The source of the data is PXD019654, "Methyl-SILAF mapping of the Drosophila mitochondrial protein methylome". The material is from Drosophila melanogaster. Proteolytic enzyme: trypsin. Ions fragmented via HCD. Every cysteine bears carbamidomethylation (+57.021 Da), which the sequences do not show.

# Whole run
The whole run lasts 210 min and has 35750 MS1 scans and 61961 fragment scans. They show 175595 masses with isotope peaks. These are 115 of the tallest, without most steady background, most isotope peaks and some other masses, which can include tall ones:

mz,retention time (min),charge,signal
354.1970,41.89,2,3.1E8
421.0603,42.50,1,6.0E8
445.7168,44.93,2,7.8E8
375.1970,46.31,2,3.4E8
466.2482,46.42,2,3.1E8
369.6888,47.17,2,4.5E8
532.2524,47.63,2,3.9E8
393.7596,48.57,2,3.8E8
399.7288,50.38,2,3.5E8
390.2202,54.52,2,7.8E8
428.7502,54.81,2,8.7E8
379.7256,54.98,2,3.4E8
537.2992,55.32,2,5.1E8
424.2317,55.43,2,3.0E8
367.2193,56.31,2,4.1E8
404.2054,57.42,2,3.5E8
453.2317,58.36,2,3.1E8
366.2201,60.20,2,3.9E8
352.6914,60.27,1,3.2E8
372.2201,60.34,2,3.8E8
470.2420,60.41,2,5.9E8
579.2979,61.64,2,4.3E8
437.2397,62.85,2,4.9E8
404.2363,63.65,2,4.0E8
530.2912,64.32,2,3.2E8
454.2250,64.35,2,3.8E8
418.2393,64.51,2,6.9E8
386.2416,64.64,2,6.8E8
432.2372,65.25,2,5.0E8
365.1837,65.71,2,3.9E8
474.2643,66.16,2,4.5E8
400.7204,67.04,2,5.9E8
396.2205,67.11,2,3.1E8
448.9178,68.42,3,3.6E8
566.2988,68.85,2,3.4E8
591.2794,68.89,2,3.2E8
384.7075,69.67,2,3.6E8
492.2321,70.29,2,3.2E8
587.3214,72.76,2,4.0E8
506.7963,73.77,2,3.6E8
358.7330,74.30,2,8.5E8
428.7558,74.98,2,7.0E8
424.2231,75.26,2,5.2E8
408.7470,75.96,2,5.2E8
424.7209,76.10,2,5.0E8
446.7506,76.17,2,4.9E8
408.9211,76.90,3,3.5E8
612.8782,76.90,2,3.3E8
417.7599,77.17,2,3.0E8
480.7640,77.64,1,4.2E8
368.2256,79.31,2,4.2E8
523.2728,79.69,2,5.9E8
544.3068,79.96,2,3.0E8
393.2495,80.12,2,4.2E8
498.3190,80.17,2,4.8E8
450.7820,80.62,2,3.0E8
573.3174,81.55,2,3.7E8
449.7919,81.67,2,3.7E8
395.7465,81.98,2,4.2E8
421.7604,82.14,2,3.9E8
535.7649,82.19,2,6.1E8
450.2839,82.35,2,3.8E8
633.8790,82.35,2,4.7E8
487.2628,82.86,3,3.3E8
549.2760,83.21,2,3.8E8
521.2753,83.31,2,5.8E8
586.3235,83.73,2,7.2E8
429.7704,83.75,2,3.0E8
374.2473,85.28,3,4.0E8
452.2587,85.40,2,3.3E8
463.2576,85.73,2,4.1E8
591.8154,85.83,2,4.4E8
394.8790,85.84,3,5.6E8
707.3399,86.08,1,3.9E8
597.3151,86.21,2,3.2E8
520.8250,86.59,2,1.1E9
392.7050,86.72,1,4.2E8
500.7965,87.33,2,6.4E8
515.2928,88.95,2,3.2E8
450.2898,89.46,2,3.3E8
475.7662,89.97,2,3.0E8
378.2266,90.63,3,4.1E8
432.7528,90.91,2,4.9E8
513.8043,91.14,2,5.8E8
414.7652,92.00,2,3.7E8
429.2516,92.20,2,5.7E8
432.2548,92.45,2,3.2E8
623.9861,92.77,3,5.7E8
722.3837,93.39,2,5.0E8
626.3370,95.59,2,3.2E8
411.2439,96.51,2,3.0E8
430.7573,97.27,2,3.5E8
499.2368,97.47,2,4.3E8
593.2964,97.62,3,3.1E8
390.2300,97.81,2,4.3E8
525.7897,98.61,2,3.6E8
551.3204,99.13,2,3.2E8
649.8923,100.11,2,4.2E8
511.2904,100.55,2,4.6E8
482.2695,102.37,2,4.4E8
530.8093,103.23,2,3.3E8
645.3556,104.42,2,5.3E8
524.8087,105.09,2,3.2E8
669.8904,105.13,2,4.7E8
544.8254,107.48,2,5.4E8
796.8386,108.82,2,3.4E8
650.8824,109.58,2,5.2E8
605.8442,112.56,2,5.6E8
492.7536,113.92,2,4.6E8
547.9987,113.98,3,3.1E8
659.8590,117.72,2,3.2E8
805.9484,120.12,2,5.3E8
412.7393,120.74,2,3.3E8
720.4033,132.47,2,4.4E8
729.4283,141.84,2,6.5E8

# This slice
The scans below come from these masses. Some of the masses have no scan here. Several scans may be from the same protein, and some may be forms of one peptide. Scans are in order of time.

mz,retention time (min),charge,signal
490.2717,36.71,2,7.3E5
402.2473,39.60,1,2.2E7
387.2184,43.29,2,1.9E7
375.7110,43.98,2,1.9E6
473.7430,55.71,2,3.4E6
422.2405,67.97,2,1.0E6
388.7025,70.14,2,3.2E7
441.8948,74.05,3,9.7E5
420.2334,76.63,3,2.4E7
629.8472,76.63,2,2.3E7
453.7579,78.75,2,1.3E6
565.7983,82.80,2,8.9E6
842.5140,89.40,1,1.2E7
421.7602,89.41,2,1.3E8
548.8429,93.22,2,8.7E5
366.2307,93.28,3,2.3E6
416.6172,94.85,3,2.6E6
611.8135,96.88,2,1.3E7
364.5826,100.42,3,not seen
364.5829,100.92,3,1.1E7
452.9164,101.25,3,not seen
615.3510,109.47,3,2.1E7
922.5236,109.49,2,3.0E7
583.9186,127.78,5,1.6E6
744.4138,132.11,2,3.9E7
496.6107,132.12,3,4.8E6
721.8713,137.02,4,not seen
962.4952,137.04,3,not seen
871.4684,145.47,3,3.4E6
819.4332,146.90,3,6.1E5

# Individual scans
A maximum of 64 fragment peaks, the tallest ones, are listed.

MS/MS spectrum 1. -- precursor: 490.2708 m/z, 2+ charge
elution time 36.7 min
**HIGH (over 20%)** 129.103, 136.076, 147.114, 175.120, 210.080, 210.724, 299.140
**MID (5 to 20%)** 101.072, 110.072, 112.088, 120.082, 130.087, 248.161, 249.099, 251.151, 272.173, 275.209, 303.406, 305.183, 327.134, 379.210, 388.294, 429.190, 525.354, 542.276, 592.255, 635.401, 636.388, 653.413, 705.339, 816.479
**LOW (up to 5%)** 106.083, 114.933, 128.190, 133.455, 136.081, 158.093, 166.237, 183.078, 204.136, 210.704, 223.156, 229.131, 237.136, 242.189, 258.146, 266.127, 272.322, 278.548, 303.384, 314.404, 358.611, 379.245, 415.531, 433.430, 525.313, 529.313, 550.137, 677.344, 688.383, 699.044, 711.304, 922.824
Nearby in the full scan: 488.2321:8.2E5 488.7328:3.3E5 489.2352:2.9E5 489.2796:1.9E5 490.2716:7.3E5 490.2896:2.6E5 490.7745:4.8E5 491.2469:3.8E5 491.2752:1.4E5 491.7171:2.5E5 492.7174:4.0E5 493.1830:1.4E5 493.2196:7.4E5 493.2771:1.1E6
Ranked matches:
1) YYQHLKK 90%
From: GH17623p (CG3364, Q7K332)
Peak labels:
  136.08 Y immonium
  299.14 a2
  129.10 y1-H2O
  147.11 y1
  816.48 y6
  130.09 y1-NH3
  110.07 H immonium
  653.41 y5
  525.35 y4
  101.07 Q immonium
  636.39 y5-NH3
  251.15 internal HL
  275.21 y2
  379.21 internal QHL
  542.28 internal YQHL
  705.34 b5
  592.26 b4
  429.19 internal YQH
  327.13 b2
  388.29 y3
  266.13 internal QH
  223.16 internal HL-CO
  677.34 a5
  379.25 internal HLK
  242.19 internal LK

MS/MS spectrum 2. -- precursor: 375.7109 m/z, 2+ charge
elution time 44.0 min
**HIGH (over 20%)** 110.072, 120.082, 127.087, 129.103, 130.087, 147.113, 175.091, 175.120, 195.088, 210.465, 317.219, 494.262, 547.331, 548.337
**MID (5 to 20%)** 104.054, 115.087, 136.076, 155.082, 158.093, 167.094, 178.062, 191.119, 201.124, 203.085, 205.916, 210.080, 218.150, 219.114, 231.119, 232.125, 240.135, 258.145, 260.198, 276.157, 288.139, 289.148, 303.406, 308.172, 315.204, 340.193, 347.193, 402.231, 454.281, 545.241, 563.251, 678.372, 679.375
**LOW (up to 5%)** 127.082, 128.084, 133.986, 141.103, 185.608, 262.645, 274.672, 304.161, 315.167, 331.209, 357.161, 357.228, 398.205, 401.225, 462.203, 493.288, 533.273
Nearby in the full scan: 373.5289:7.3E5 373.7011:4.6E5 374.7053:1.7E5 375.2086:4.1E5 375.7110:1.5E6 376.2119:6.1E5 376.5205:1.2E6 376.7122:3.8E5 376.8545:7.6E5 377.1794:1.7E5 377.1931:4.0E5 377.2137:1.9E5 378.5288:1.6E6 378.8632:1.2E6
Ranked matches: none found

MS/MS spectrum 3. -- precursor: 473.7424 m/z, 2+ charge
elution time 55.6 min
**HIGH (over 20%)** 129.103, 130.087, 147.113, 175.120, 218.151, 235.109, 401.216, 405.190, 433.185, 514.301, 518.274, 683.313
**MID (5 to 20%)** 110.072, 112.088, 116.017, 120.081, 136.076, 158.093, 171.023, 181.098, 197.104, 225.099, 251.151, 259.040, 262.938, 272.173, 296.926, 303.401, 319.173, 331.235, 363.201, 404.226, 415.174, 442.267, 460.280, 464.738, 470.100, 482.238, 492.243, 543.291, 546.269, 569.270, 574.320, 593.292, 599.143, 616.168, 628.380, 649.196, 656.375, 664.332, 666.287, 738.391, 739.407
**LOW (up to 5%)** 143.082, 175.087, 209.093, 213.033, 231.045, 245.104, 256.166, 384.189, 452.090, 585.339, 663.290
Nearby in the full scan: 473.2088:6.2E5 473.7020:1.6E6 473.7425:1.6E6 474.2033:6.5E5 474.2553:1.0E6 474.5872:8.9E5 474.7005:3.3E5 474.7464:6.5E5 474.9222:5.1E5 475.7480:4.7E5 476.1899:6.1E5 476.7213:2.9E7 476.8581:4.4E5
Ranked matches:
1) (-17.03)-QPSHIPER 95%
From: GH17623p (CG3364, Q7K332)
Peak labels:
  401.22 y3
  175.12 y1
  433.19 b4
  518.27 a5
  514.30 y4
  405.19 a4
  110.07 H immonium
  546.27 b5
  415.17 b4-H2O
  181.10 a2
  112.09 R-NH3 immonium
  158.09 y1-NH3
  738.39 y6
  464.74 p-H2O²⁺
  384.19 y3-NH3
  209.09 b2
Apparently also in the isolation window: LRSEGLTATETSR, charge 3, m/z 474.25; its peaks: y3 363.20, y4 492.24, b5 543.29, y5 593.29, b6 656.38, y6 664.33

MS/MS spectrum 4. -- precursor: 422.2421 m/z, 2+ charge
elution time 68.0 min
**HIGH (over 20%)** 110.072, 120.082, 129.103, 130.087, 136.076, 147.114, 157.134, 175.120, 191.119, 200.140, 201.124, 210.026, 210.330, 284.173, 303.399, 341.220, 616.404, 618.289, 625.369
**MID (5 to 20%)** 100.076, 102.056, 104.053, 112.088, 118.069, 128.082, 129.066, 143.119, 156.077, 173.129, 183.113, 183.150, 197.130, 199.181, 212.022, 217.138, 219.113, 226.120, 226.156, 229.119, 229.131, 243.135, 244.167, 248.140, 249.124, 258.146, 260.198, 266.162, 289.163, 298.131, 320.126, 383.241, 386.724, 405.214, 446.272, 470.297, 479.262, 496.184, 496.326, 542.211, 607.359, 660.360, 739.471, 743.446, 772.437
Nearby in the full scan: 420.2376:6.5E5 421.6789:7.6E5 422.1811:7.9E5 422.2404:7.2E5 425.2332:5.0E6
Ranked matches:
1) AFELVHK 99%
From: All trans-polyprenyl-diphosphate synthase PDSS1 (qless, Q9V9Z3)
Peak labels:
  120.08 F immonium
  129.10 y1-H2O
  191.12 a2
  147.11 y1
  130.09 y1-NH3
  625.37 y5
  110.07 H immonium
  284.17 y2
  496.33 y4
  266.16 y2-H2O
  607.36 y5-H2O
  772.44 y6
  219.11 b2
  383.24 y3
  102.06 E immonium
  479.26 internal ELVH
  386.72 y6²⁺

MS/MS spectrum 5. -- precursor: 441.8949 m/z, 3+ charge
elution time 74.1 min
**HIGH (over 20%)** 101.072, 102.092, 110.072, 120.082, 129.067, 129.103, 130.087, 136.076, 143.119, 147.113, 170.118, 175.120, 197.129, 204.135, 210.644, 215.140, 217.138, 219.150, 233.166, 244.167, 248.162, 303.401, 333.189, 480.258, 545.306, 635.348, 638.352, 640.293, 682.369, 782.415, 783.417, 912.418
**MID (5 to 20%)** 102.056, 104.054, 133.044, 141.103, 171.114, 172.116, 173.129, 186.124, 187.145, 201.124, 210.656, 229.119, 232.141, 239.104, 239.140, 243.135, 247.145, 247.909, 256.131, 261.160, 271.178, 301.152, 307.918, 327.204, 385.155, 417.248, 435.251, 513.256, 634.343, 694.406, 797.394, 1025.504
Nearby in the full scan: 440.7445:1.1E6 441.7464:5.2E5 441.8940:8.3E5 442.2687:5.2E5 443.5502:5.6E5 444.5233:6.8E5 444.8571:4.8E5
Ranked matches:
1) GAGILDDHQIER 99%
From: Alcohol dehydrogenase (Adh, P00334)
Peak labels:
  101.07 a2
  175.12 y1
  110.07 H immonium
  912.42 y7
  682.37 y5
  129.07 b2
  545.31 y4
  1025.50 y8
  102.06 E immonium
  417.25 y3
  797.39 y6
  513.26 y8²⁺

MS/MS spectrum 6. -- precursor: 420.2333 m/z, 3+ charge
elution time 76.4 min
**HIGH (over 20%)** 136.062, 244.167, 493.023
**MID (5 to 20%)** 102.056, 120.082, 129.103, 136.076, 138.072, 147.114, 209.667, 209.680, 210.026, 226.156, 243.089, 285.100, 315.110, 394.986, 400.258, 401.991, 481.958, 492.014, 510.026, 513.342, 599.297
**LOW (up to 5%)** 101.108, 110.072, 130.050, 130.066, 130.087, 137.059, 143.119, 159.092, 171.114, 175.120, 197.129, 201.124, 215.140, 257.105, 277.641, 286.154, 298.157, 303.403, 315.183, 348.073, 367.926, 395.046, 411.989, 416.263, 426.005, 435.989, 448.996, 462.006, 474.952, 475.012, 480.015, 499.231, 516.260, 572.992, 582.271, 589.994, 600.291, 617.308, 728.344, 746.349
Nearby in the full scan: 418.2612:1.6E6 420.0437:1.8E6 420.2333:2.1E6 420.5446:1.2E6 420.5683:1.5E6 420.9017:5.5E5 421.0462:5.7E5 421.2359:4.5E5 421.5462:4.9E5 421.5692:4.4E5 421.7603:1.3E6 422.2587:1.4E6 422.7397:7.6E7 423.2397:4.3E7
Ranked matches:
1) KWSNTELGVPK 99%
From: GEO11417p1 (ND-AGGG, Q7PL91)
Peak labels:
  244.17 y2
  129.10 y1-H2O
  513.34 y5
  400.26 y4
  102.06 E immonium
  147.11 y1
  226.16 y2-H2O
  599.30 b5-H2O
  617.31 b5
  746.35 b6
  499.23 b4-NH3
  130.09 y1-NH3
  159.09 W immonium
  298.16 b2-NH3
  728.34 b6-H2O
  516.26 b4
  101.11 a1
  315.18 b2

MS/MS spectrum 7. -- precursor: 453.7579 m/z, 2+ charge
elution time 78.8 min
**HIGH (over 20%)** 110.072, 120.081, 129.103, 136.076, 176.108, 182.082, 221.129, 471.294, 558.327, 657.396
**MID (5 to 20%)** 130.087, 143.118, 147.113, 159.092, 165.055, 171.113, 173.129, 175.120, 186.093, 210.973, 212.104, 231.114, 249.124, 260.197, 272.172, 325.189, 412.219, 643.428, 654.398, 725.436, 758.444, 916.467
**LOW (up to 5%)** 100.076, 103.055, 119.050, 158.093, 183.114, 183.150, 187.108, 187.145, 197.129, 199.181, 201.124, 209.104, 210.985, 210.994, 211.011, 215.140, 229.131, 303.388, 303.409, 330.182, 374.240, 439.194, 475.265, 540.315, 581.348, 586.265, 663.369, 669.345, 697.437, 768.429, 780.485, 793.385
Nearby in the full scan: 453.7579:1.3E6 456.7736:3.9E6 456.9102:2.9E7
Ranked matches:
1) FTVSPNLK as its M+1 isotope 90%
From: Succinyl-CoA:3-ketoacid-coenzyme A transferase, mitochondrial (Scot, Q9W058)
Peak labels:
  120.08 F immonium
  471.29 y4
  657.40 y6
  221.13 a2
  558.33 y5
  129.10 y1-H2O
  758.44 y7
  231.11 b2-H2O
  212.10 internal PN
  249.12 b2
  325.19 internal PNL
  147.11 y1
  173.13 internal TV-CO
  260.20 y2
  130.09 y1-NH3
  412.22 internal SPNL
  201.12 internal TV
  183.11 internal TV-H2O
  374.24 y3
  540.32 y5-H2O
  330.18 b3-H2O
  187.11 internal VS
Apparently also in the isolation window: HATEFLANEMGHSVNR, charge 4, m/z 453.97; its peaks: y1 175.12, b2 209.10, b4 439.19, y4 475.27, b5 586.27, y6 669.35

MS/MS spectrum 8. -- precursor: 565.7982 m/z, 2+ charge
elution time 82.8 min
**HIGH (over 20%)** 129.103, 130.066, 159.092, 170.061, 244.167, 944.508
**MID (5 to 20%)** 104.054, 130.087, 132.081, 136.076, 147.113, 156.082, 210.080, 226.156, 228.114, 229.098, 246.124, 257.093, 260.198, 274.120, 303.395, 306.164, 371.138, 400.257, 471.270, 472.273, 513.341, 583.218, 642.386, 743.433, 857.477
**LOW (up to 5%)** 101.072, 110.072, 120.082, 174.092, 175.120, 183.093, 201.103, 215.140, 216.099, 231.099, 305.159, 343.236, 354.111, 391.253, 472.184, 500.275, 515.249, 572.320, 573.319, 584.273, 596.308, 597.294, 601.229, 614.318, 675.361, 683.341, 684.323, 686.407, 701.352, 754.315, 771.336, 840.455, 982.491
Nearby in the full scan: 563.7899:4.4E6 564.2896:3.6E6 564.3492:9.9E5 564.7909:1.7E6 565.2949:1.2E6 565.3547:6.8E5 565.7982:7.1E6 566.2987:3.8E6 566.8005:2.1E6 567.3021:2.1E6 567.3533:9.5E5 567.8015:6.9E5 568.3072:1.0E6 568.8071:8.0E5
Compared with scan 6, the neutral mass is about 128.10 Da lighter. Shared peaks include that scan's y1, y2, y4 and y5.
Ranked matches:
1) WSNTELGVPK 99%
From: GEO11417p1 (ND-AGGG, Q7PL91)
Peak labels:
  244.17 y2
  159.09 W immonium
  944.51 y9
  129.10 y1-H2O
  857.48 y8
  147.11 y1
  226.16 y2-H2O
  400.26 y4
  513.34 y5
  743.43 y7
  371.14 b3-NH3
  642.39 y6
  274.12 b2
  246.12 a2
  130.09 y1-NH3
  216.10 internal NT
  601.23 b5-NH3
  771.34 b7-NH3
  343.24 y3
  472.18 b4-NH3
  840.46 y8-NH3
  231.10 internal TE

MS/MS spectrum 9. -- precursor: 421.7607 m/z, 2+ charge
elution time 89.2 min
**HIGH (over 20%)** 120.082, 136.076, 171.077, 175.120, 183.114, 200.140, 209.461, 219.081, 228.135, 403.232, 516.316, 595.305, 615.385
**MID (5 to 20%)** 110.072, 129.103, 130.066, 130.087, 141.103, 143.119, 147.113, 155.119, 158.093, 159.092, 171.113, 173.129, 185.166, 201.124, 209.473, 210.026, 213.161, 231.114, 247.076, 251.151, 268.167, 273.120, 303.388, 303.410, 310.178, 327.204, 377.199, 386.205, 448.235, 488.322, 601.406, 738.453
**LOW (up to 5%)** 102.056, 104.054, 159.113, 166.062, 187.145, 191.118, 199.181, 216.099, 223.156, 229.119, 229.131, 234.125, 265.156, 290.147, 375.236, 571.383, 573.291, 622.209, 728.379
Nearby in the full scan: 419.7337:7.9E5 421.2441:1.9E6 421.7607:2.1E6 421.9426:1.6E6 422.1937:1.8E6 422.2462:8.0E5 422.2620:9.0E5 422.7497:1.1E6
Ranked matches:
1) NLVILDR 99%
From: Alcohol dehydrogenase (Adh, P00334)
Peak labels:
  615.39 y5
  200.14 a2
  516.32 y4
  175.12 y1
  228.14 b2
  403.23 y3
  327.20 b3
  201.12 internal LD-CO
  185.17 internal LV-CO
  213.16 internal LV
  273.12 y2-NH3
  386.21 y3-NH3
  158.09 y1-NH3
  310.18 b3-NH3
  290.15 y2
  229.12 internal LD

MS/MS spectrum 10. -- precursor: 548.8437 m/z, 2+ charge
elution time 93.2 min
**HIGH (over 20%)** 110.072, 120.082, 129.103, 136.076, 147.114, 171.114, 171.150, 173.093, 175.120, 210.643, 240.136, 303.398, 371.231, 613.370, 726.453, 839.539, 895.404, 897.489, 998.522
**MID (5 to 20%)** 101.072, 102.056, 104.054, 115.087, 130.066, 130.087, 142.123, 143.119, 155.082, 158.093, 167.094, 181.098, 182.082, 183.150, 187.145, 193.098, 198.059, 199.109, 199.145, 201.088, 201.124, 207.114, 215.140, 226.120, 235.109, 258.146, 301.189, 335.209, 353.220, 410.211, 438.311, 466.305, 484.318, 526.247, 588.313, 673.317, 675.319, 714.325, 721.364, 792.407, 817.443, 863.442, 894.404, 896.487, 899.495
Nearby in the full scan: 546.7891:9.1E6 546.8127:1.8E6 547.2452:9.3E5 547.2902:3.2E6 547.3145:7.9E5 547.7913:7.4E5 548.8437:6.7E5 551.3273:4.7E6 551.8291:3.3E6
Ranked matches:
1) EKLLPELVR 98%
From: GH17623p (CG3364, Q7K332)
Peak labels:
  613.37 y5
  839.54 y7
  175.12 y1
  726.45 y6
  240.14 b2-H2O
  371.23 b3
  353.22 b3-H2O
  258.15 b2
  102.06 a1
  484.32 b4
  158.09 y1-NH3
  466.31 b4-H2O

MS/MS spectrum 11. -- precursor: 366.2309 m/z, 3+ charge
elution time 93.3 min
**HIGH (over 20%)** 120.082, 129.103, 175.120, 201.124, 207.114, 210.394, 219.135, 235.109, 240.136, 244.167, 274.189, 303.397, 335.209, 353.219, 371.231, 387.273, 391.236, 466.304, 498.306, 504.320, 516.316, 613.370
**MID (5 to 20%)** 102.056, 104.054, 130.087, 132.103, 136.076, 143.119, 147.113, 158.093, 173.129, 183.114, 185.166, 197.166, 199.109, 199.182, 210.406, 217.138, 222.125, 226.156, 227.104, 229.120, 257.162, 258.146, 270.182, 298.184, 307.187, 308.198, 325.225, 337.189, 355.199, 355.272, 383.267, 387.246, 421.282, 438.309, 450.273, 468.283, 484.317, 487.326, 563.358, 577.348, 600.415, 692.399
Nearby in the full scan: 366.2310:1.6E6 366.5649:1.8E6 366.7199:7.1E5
The same neutral mass as scan 10, in a different charge state and at about the same time. Shared peaks include that scan's b2, b3, b4, y1 and y5.
Ranked matches:
1) EKLLPELVR 99%
From: GH17623p (CG3364, Q7K332)
Peak labels:
  387.27 y3
  516.32 y4
  175.12 y1
  274.19 y2
  498.31 y4-H2O
  353.22 b3-H2O
  466.30 b4-H2O
  613.37 y5
  240.14 b2-H2O
  371.23 b3
  258.15 b2
  102.06 a1
  227.10 internal PE
  484.32 b4
  199.11 internal PE-CO
  158.09 y1-NH3
  692.40 b6-H2O
  257.16 y2-NH3
  563.36 b5-H2O
  307.19 y5²⁺
  355.27 internal KLL
  298.18 y5-H2O²⁺

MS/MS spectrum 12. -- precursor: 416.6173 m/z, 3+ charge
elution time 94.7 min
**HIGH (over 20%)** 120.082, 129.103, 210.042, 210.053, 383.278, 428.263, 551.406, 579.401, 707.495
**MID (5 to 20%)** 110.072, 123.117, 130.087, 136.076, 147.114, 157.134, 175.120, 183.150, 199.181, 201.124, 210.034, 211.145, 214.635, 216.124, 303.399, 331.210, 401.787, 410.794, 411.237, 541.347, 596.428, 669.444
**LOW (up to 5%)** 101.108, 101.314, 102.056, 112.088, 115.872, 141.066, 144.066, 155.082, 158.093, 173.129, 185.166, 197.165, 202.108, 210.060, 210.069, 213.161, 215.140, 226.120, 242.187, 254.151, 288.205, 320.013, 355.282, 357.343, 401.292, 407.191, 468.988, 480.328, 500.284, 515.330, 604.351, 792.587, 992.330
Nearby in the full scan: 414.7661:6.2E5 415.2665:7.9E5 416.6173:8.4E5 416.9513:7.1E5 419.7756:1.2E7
Ranked matches:
1) RLLPVKLPGVR 99%
From: GH17623p (CG3364, Q7K332)
Peak labels:
  428.26 y4
  579.40 b5
  383.28 b3
  551.41 a5
  707.50 b6
  175.12 y1
  541.35 y5
  669.44 y6
  331.21 y3
  411.24 y4-NH3
  410.79 b7²⁺
  214.64 y4²⁺
  401.79 b7-H2O²⁺
  254.15 internal PGV
  158.09 y1-NH3
  480.33 b4
  112.09 R-NH3 immonium
  355.28 a3
  101.11 K immonium

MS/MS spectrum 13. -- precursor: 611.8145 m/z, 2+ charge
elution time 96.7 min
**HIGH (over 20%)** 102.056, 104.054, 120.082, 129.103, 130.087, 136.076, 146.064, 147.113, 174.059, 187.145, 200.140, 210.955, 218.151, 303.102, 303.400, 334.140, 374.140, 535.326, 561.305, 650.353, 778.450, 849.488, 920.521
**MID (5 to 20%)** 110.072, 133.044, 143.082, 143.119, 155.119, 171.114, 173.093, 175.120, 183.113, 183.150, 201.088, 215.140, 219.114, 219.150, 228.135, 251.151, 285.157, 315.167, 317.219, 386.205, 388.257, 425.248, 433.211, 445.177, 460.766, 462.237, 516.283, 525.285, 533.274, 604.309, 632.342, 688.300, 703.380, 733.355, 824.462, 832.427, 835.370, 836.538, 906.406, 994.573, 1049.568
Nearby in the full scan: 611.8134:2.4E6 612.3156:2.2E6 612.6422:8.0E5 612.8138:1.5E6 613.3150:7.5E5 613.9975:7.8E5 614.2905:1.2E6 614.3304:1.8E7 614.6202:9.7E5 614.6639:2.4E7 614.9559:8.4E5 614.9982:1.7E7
Ranked matches:
1) (+42.01)-MEAAKDFAVAK 99%
From: GH17623p (CG3364, Q7K332)
Peak labels:
  129.10 y1-H2O
  303.10 b2
  218.15 y2
  147.11 y1
  374.14 b3
  174.06 b1
  200.14 y2-H2O
  146.06 a1
  102.06 E immonium
  130.09 y1-NH3
  849.49 y8
  120.08 F immonium
  650.35 y6
  778.45 y7
  920.52 y9
  104.05 M immonium
  535.33 y5
  334.14 internal DFA
  688.30 b6
  632.34 y6-H2O
  445.18 b4
  1049.57 y10
  906.41 b8
  143.12 internal AV-CO
  462.24 internal AKDF
  433.21 internal DFAV
  317.22 y3
  516.28 y10-H2O²⁺
  143.08 internal AA
  835.37 b7
  171.11 internal AV
  201.09 internal EA
  460.77 y9²⁺
  525.29 y10²⁺
  386.21 internal AAKD
  388.26 y4
  315.17 internal AKD
  173.09 internal EA-CO
  219.11 internal FA
  425.25 y8²⁺

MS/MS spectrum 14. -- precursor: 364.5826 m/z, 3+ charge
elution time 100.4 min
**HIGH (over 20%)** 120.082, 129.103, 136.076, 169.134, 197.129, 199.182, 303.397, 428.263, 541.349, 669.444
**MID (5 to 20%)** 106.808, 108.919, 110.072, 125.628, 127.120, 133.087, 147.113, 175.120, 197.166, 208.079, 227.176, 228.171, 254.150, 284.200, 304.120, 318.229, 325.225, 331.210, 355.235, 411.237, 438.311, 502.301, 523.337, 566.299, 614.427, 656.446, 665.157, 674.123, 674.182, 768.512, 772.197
Compared with scan 12, the neutral mass is about 156.10 Da lighter. The peaks in common include that scan's y1, y3, y4, y5 and y6. Shifted by that mass: scan 12's b3 to 227.18 (b2 here).
Ranked matches:
1) LLPVKLPGVR 99%
From: GH17623p (CG3364, Q7K332)
Peak labels:
  669.44 y6
  199.18 a2
  428.26 y4
  169.13 internal PV-CO
  541.35 y5
  197.13 internal PV
  768.51 y7
  227.18 b2
  175.12 y1
  438.31 internal LPVK
  411.24 y4-NH3
  331.21 y3
  325.23 internal PVK
  254.15 internal PGV
  228.17 internal VK

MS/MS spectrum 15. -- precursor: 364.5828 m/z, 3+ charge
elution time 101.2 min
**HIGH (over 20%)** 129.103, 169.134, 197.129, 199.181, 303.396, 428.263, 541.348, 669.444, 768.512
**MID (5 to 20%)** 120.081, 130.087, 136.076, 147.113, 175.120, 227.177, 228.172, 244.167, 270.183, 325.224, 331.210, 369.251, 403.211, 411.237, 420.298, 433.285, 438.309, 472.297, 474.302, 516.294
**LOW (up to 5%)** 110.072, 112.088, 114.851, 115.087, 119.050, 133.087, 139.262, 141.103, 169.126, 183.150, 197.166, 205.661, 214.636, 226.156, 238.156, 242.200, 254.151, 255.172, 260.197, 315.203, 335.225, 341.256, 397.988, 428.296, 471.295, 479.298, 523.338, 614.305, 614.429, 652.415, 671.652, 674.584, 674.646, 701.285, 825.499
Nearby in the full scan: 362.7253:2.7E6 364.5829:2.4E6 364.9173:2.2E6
The same precursor as scan 14. Recurring here: that scan's b2, y1, y3, y4, y5, y6 and y7.
Ranked matches:
1) LLPVKLPGVR 99%
From: GH17623p (CG3364, Q7K332)
Peak labels:
  669.44 y6
  199.18 a2
  428.26 y4
  169.13 internal PV-CO
  541.35 y5
  768.51 y7
  197.13 internal PV
  331.21 y3
  227.18 b2
  175.12 y1
  438.31 internal LPVK
  433.29 y8²⁺
  411.24 y4-NH3
  325.22 internal PVK
  228.17 internal VK
  214.64 y4²⁺
  652.42 y6-NH3
  341.26 internal VKL
  335.23 y6²⁺
  254.15 internal PGV
  112.09 R-NH3 immonium

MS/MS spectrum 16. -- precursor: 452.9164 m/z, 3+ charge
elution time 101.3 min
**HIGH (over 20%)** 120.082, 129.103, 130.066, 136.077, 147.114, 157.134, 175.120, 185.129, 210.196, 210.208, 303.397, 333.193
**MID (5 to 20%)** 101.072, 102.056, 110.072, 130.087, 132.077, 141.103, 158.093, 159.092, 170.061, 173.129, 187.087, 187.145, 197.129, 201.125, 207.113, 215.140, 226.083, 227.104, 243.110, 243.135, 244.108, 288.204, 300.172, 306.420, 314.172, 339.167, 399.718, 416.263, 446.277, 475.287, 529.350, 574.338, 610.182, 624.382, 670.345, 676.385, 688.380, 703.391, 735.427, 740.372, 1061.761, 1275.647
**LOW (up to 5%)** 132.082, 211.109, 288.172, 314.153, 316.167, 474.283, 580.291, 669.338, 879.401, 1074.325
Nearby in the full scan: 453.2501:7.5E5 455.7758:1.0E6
Ranked matches:
1) AIELNQNGAIWK 99%
From: Alcohol dehydrogenase (Adh, P00334)
Peak labels:
  157.13 a2
  185.13 b2
  333.19 y2
  129.10 y1-H2O
  147.11 y1
  159.09 W immonium
  130.09 y1-NH3
  314.17 b3
  446.28 y3
  574.34 y5
  101.07 Q immonium
  243.11 internal NGA
  688.38 y6
  102.06 E immonium
  316.17 y2-NH3

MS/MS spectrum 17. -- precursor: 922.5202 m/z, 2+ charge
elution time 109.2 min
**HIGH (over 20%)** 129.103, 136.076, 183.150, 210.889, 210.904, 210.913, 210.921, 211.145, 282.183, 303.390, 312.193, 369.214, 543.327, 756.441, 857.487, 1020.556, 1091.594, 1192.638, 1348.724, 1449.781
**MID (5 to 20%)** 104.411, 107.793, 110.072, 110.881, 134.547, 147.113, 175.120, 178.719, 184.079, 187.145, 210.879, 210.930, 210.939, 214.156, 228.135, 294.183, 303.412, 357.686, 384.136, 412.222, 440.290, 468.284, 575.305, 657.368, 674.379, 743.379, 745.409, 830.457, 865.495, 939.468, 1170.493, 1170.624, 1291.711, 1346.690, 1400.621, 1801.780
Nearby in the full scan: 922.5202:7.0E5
Ranked matches:
1) LAPITGVTAYTVNPGITR 99%
From: Alcohol dehydrogenase (Adh, P00334)
Peak labels:
  1192.64 y11
  1020.56 y9
  1348.72 y13
  1091.59 y10
  1449.78 y14
  857.49 y8
  543.33 y5
  369.21 internal PITG
  136.08 Y immonium
  312.19 internal PIT
  756.44 y7
  282.18 b3
  657.37 y6
  1291.71 y12
  294.18 internal PIT-H2O
  468.28 internal PITGV
  175.12 y1
  830.46 y16²⁺
  412.22 internal TVNP

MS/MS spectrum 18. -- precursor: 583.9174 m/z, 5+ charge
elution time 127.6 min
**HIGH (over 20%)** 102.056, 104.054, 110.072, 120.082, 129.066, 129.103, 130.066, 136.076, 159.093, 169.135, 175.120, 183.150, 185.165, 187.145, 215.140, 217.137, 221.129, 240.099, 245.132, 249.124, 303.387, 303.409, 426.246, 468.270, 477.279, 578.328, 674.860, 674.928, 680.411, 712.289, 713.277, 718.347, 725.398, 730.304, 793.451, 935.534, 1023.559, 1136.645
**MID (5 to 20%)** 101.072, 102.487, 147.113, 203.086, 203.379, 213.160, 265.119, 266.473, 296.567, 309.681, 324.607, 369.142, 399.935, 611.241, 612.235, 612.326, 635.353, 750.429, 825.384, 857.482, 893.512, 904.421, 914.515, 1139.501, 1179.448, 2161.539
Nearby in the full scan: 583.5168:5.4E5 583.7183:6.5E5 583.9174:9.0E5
Ranked matches:
1) QQEQDTLLMIQHRPLFPIFTSSKR as its M+2 isotope 90%
From: GH17623p (CG3364, Q7K332)
Peak labels:
  725.40 y6
  120.08 F immonium
  578.33 y5
  935.53 y8
  477.28 y4
  175.12 y1
  240.10 b2-NH3
  712.29 b6-H2O
  104.05 M immonium
  110.07 H immonium
  468.27 y8²⁺
  730.30 b6
  102.06 E immonium
  713.28 b6-NH3
  793.45 y13²⁺
  611.24 b5-H2O
  101.07 a1
  857.48 y14²⁺
  825.38 b7-H2O
  369.14 b3-NH3

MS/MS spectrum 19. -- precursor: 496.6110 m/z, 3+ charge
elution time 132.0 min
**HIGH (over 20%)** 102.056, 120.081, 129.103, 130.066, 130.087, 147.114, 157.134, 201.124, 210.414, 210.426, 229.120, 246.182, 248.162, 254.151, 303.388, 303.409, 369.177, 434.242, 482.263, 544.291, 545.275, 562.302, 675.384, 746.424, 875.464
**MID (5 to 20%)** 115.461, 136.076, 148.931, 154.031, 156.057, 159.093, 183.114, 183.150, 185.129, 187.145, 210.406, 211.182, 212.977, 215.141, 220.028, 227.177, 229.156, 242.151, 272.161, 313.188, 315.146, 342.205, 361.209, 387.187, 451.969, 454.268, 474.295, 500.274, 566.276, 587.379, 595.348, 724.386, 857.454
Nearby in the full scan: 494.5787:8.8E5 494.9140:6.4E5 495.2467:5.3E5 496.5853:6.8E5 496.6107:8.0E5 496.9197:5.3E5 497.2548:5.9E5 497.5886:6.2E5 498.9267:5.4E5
Ranked matches:
1) LDLGTLEAIQWTK 99%
From: Alcohol dehydrogenase (Adh, P00334)
Peak labels:
  147.11 y1
  129.10 y1-H2O
  434.24 y3
  545.28 y4-NH3
  746.42 y6
  102.06 E immonium
  229.12 b2
  675.38 y5
  201.12 a2
  562.30 y4
  130.09 y1-NH3
  544.29 y4-H2O
  248.16 y2
  482.26 b5-H2O
  157.13 internal AI-CO
  875.46 y7
  254.15 internal LGT-H2O
  242.15 internal IQ
  313.19 internal AIQ
  342.21 b3
  500.27 b5
  159.09 W immonium
  215.14 internal TL
  272.16 internal LGT
  185.13 internal AI
  315.15 internal QW
  187.15 internal TL-CO
  595.35 b6-H2O
  387.19 internal DLGT
  857.45 y7-H2O
  724.39 b7-H2O

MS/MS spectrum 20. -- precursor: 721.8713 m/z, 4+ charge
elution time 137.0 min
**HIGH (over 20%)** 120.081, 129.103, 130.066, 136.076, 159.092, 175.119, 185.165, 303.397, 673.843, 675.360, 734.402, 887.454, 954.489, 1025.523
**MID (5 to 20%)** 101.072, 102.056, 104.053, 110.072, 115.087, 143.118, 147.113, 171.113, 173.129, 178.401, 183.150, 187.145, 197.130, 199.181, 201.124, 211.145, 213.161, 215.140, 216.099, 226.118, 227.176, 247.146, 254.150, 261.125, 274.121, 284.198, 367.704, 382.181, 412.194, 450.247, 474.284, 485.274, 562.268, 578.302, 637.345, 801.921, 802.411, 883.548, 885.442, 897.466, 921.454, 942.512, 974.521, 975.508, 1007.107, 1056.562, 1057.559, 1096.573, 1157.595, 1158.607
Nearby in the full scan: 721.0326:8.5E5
Ranked matches:
1) KVEQTTAEKEAWLSWAAGYPYIWR as its M+1 isotope 90%
From: GH17623p (CG3364, Q7K332)
Peak labels:
  136.08 Y immonium
  734.40 y5
  159.09 W immonium
  954.49 y7
  1025.52 y8
  175.12 y1
  887.45 b8
  897.47 y6
  637.35 y4
  367.70 y5²⁺
  885.44 b15-H2O²⁺
  201.12 internal LS
  274.12 internal SW
  101.07 Q immonium
  261.13 internal YP
  474.28 y3
  173.13 internal LS-CO
  211.15 b2-NH3
  102.06 E immonium
  1096.57 y9
  921.45 b16-NH3²⁺
  485.27 b4

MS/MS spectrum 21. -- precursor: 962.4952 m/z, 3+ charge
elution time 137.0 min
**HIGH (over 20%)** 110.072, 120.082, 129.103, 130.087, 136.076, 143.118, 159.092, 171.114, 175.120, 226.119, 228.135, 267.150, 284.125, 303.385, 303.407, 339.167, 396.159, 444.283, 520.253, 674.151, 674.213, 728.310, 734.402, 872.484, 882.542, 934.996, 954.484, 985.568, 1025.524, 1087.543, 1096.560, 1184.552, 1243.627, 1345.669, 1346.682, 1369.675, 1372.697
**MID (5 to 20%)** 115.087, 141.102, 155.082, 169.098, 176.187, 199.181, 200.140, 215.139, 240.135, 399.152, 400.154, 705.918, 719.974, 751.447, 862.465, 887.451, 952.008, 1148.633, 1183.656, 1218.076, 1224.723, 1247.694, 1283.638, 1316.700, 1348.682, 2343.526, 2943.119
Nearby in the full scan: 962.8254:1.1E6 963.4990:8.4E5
Ranked matches:
1) KVEQTTAEKEAWLSWAAGYPYIWR as its M+2 isotope 90%
From: GH17623p (CG3364, Q7K332)
Peak labels:
  136.08 Y immonium
  954.48 y7
  1025.52 y8
  159.09 W immonium
  175.12 y1
  1096.56 y9
  1369.68 y11
  734.40 y5
  887.45 b8

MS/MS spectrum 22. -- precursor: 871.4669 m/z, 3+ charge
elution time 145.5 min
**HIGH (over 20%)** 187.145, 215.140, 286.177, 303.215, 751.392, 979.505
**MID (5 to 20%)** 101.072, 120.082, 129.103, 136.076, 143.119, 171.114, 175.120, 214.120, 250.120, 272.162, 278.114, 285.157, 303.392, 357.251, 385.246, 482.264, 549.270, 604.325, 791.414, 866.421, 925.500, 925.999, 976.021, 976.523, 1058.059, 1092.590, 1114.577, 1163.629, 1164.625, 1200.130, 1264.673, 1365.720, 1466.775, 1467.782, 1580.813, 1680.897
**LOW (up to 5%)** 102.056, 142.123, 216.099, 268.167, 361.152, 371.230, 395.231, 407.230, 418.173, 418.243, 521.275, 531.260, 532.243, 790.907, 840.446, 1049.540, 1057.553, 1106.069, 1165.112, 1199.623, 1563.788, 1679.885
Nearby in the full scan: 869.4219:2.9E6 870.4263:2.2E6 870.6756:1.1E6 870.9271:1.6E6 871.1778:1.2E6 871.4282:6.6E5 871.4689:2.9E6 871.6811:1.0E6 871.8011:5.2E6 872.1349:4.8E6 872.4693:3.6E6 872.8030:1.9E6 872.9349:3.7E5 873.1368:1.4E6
Ranked matches:
1) TIAVNYTGLVNTTTAILDFWDKR 99%
From: Alcohol dehydrogenase (Adh, P00334)
Peak labels:
  187.15 a2
  215.14 b2
  286.18 b3
  303.22 y2
  751.39 y5
  979.51 y7
  1580.81 y13
  143.12 internal AV-CO
  1264.67 y10
  1164.63 y9 isotope
  866.42 y6
  976.52 y17²⁺ isotope
  926.00 y16²⁺ isotope
  1365.72 y11
  1092.59 y8
  120.08 F immonium
  136.08 Y immonium
  1163.63 y9
  285.16 internal AVN
  171.11 internal AV
  1058.06 y18²⁺ isotope
  272.16 internal TGL
  976.02 y17²⁺
  175.12 y1
  1114.58 y19²⁺
  214.12 internal VN
  278.11 internal NY
  925.50 y16²⁺
  1467.78 y12 isotope
  357.25 a4
  1200.13 y21²⁺ isotope
  250.12 internal NY-CO
  1466.78 y12
  604.33 y4
  1680.90 y14 isotope
  791.41 y13²⁺ isotope
  385.25 b4
  482.26 b5-NH3
  1679.89 y14
  840.45 y14²⁺
  1057.55 y18²⁺
  418.24 y3
  1106.07 y19-NH3²⁺
  371.23 internal TGLV
  1199.62 y21²⁺
  790.91 y13²⁺
  268.17 b3-H2O
  216.10 internal NT
  1563.79 y13-NH3

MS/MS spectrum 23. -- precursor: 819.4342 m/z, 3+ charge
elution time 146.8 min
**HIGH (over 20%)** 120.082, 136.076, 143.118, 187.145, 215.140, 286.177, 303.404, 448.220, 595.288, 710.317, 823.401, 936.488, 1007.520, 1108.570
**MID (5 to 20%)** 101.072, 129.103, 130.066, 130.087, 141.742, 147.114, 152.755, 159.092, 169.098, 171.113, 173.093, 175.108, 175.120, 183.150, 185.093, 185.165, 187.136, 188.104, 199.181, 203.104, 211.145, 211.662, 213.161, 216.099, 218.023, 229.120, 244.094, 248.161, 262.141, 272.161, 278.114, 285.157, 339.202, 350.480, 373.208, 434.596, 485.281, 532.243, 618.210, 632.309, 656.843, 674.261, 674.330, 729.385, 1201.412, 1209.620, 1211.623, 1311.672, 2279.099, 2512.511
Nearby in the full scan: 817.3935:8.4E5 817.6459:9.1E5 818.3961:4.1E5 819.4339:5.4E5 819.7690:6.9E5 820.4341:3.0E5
Relative to scan 22, the neutral mass is about 156.10 Da lighter. The peaks in common include scan 22's b2 and b3. Moved by the same mass: that scan's y2 to 147.11 (y1 here), y3 to 262.14 (y2 here), y4 to 448.22 (y3 here), y5 to 595.29 (y4 here), y6 to 710.32 (y5 here).
Ranked matches:
1) TIAVNYTGLVNTTTAILDFWDK 99%
From: Alcohol dehydrogenase (Adh, P00334)
Peak labels:
  187.15 a2
  215.14 b2
  286.18 b3
  823.40 y6
  120.08 F immonium
  136.08 Y immonium
  595.29 y4
  936.49 y7
  710.32 y5
  1007.52 y8
  1108.57 y9
  448.22 y3
  143.12 internal AV-CO
  129.10 y1-H2O
  130.09 y1-NH3
  1209.62 y10
  159.09 W immonium
  147.11 y1
  216.10 y3-NH3²⁺
  262.14 y2
  185.09 internal TT-H2O
  272.16 internal TGL
  229.12 internal LD
  285.16 internal AVN
  213.16 internal LV
  185.17 internal LV-CO
  173.09 internal TA
  171.11 internal AV
  203.10 internal TT
  278.11 internal NY
  175.11 internal TT-CO

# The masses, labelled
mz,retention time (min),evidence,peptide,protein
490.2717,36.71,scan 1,YYQHLKK,GH17623p (Q7K332)
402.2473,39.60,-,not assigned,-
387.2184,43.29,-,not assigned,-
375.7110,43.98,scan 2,not assigned,-
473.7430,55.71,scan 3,(-17.03)-QPSHIPER,GH17623p (Q7K332)
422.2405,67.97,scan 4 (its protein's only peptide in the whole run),AFELVHK,qless (rests on one peptide)
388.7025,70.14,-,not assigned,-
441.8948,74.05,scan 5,GAGILDDHQIER,Adh
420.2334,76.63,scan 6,KWSNTELGVPK,ND-AGGG
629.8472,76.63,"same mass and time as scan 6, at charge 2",KWSNTELGVPK,ND-AGGG
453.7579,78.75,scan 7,FTVSPNLK as its M+1 isotope,Scot
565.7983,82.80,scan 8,WSNTELGVPK,ND-AGGG
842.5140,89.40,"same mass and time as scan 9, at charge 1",NLVILDR,Adh
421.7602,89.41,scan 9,NLVILDR,Adh
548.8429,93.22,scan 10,EKLLPELVR,GH17623p (Q7K332)
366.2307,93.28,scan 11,EKLLPELVR,GH17623p (Q7K332)
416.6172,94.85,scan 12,RLLPVKLPGVR,GH17623p (Q7K332)
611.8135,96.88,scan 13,(+42.01)-MEAAKDFAVAK,GH17623p (Q7K332)
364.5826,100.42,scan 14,LLPVKLPGVR,GH17623p (Q7K332)
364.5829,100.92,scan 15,LLPVKLPGVR,GH17623p (Q7K332)
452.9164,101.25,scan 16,AIELNQNGAIWK,Adh
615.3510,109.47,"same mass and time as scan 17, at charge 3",LAPITGVTAYTVNPGITR,Adh
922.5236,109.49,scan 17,LAPITGVTAYTVNPGITR,Adh
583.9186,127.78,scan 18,QQEQDTLLMIQHRPLFPIFTSSKR as its M+2 isotope,GH17623p (Q7K332)
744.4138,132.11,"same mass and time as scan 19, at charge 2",LDLGTLEAIQWTK,Adh
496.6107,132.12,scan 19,LDLGTLEAIQWTK,Adh
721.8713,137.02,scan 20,KVEQTTAEKEAWLSWAAGYPYIWR as its M+1 isotope,GH17623p (Q7K332)
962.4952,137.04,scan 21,KVEQTTAEKEAWLSWAAGYPYIWR as its M+2 isotope,GH17623p (Q7K332)
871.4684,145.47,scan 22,TIAVNYTGLVNTTTAILDFWDKR,Adh
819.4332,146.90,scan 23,TIAVNYTGLVNTTTAILDFWDK,Adh

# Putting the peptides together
- Scans 1, 3, 10, 11, 12, 13, 14, 15, 18, 20 and 21: 8 peptides of GH17623p (CG3364, Q7K332). These scans cover residues 1-11, 56-63, 80-113, 189-218 and 231-239 of its 239 residues.
- Scans 5, 9, 16, 17, 19, 22 and 23: 7 peptides of Alcohol dehydrogenase (Adh, P00334). These scans cover residues 34-40, 93-127, 170-187 and 226-250 of its 256 residues.
- Scans 6 and 8: 2 peptides of GEO11417p1 (ND-AGGG, Q7PL91). These scans cover residues 81-91 of its 94 residues.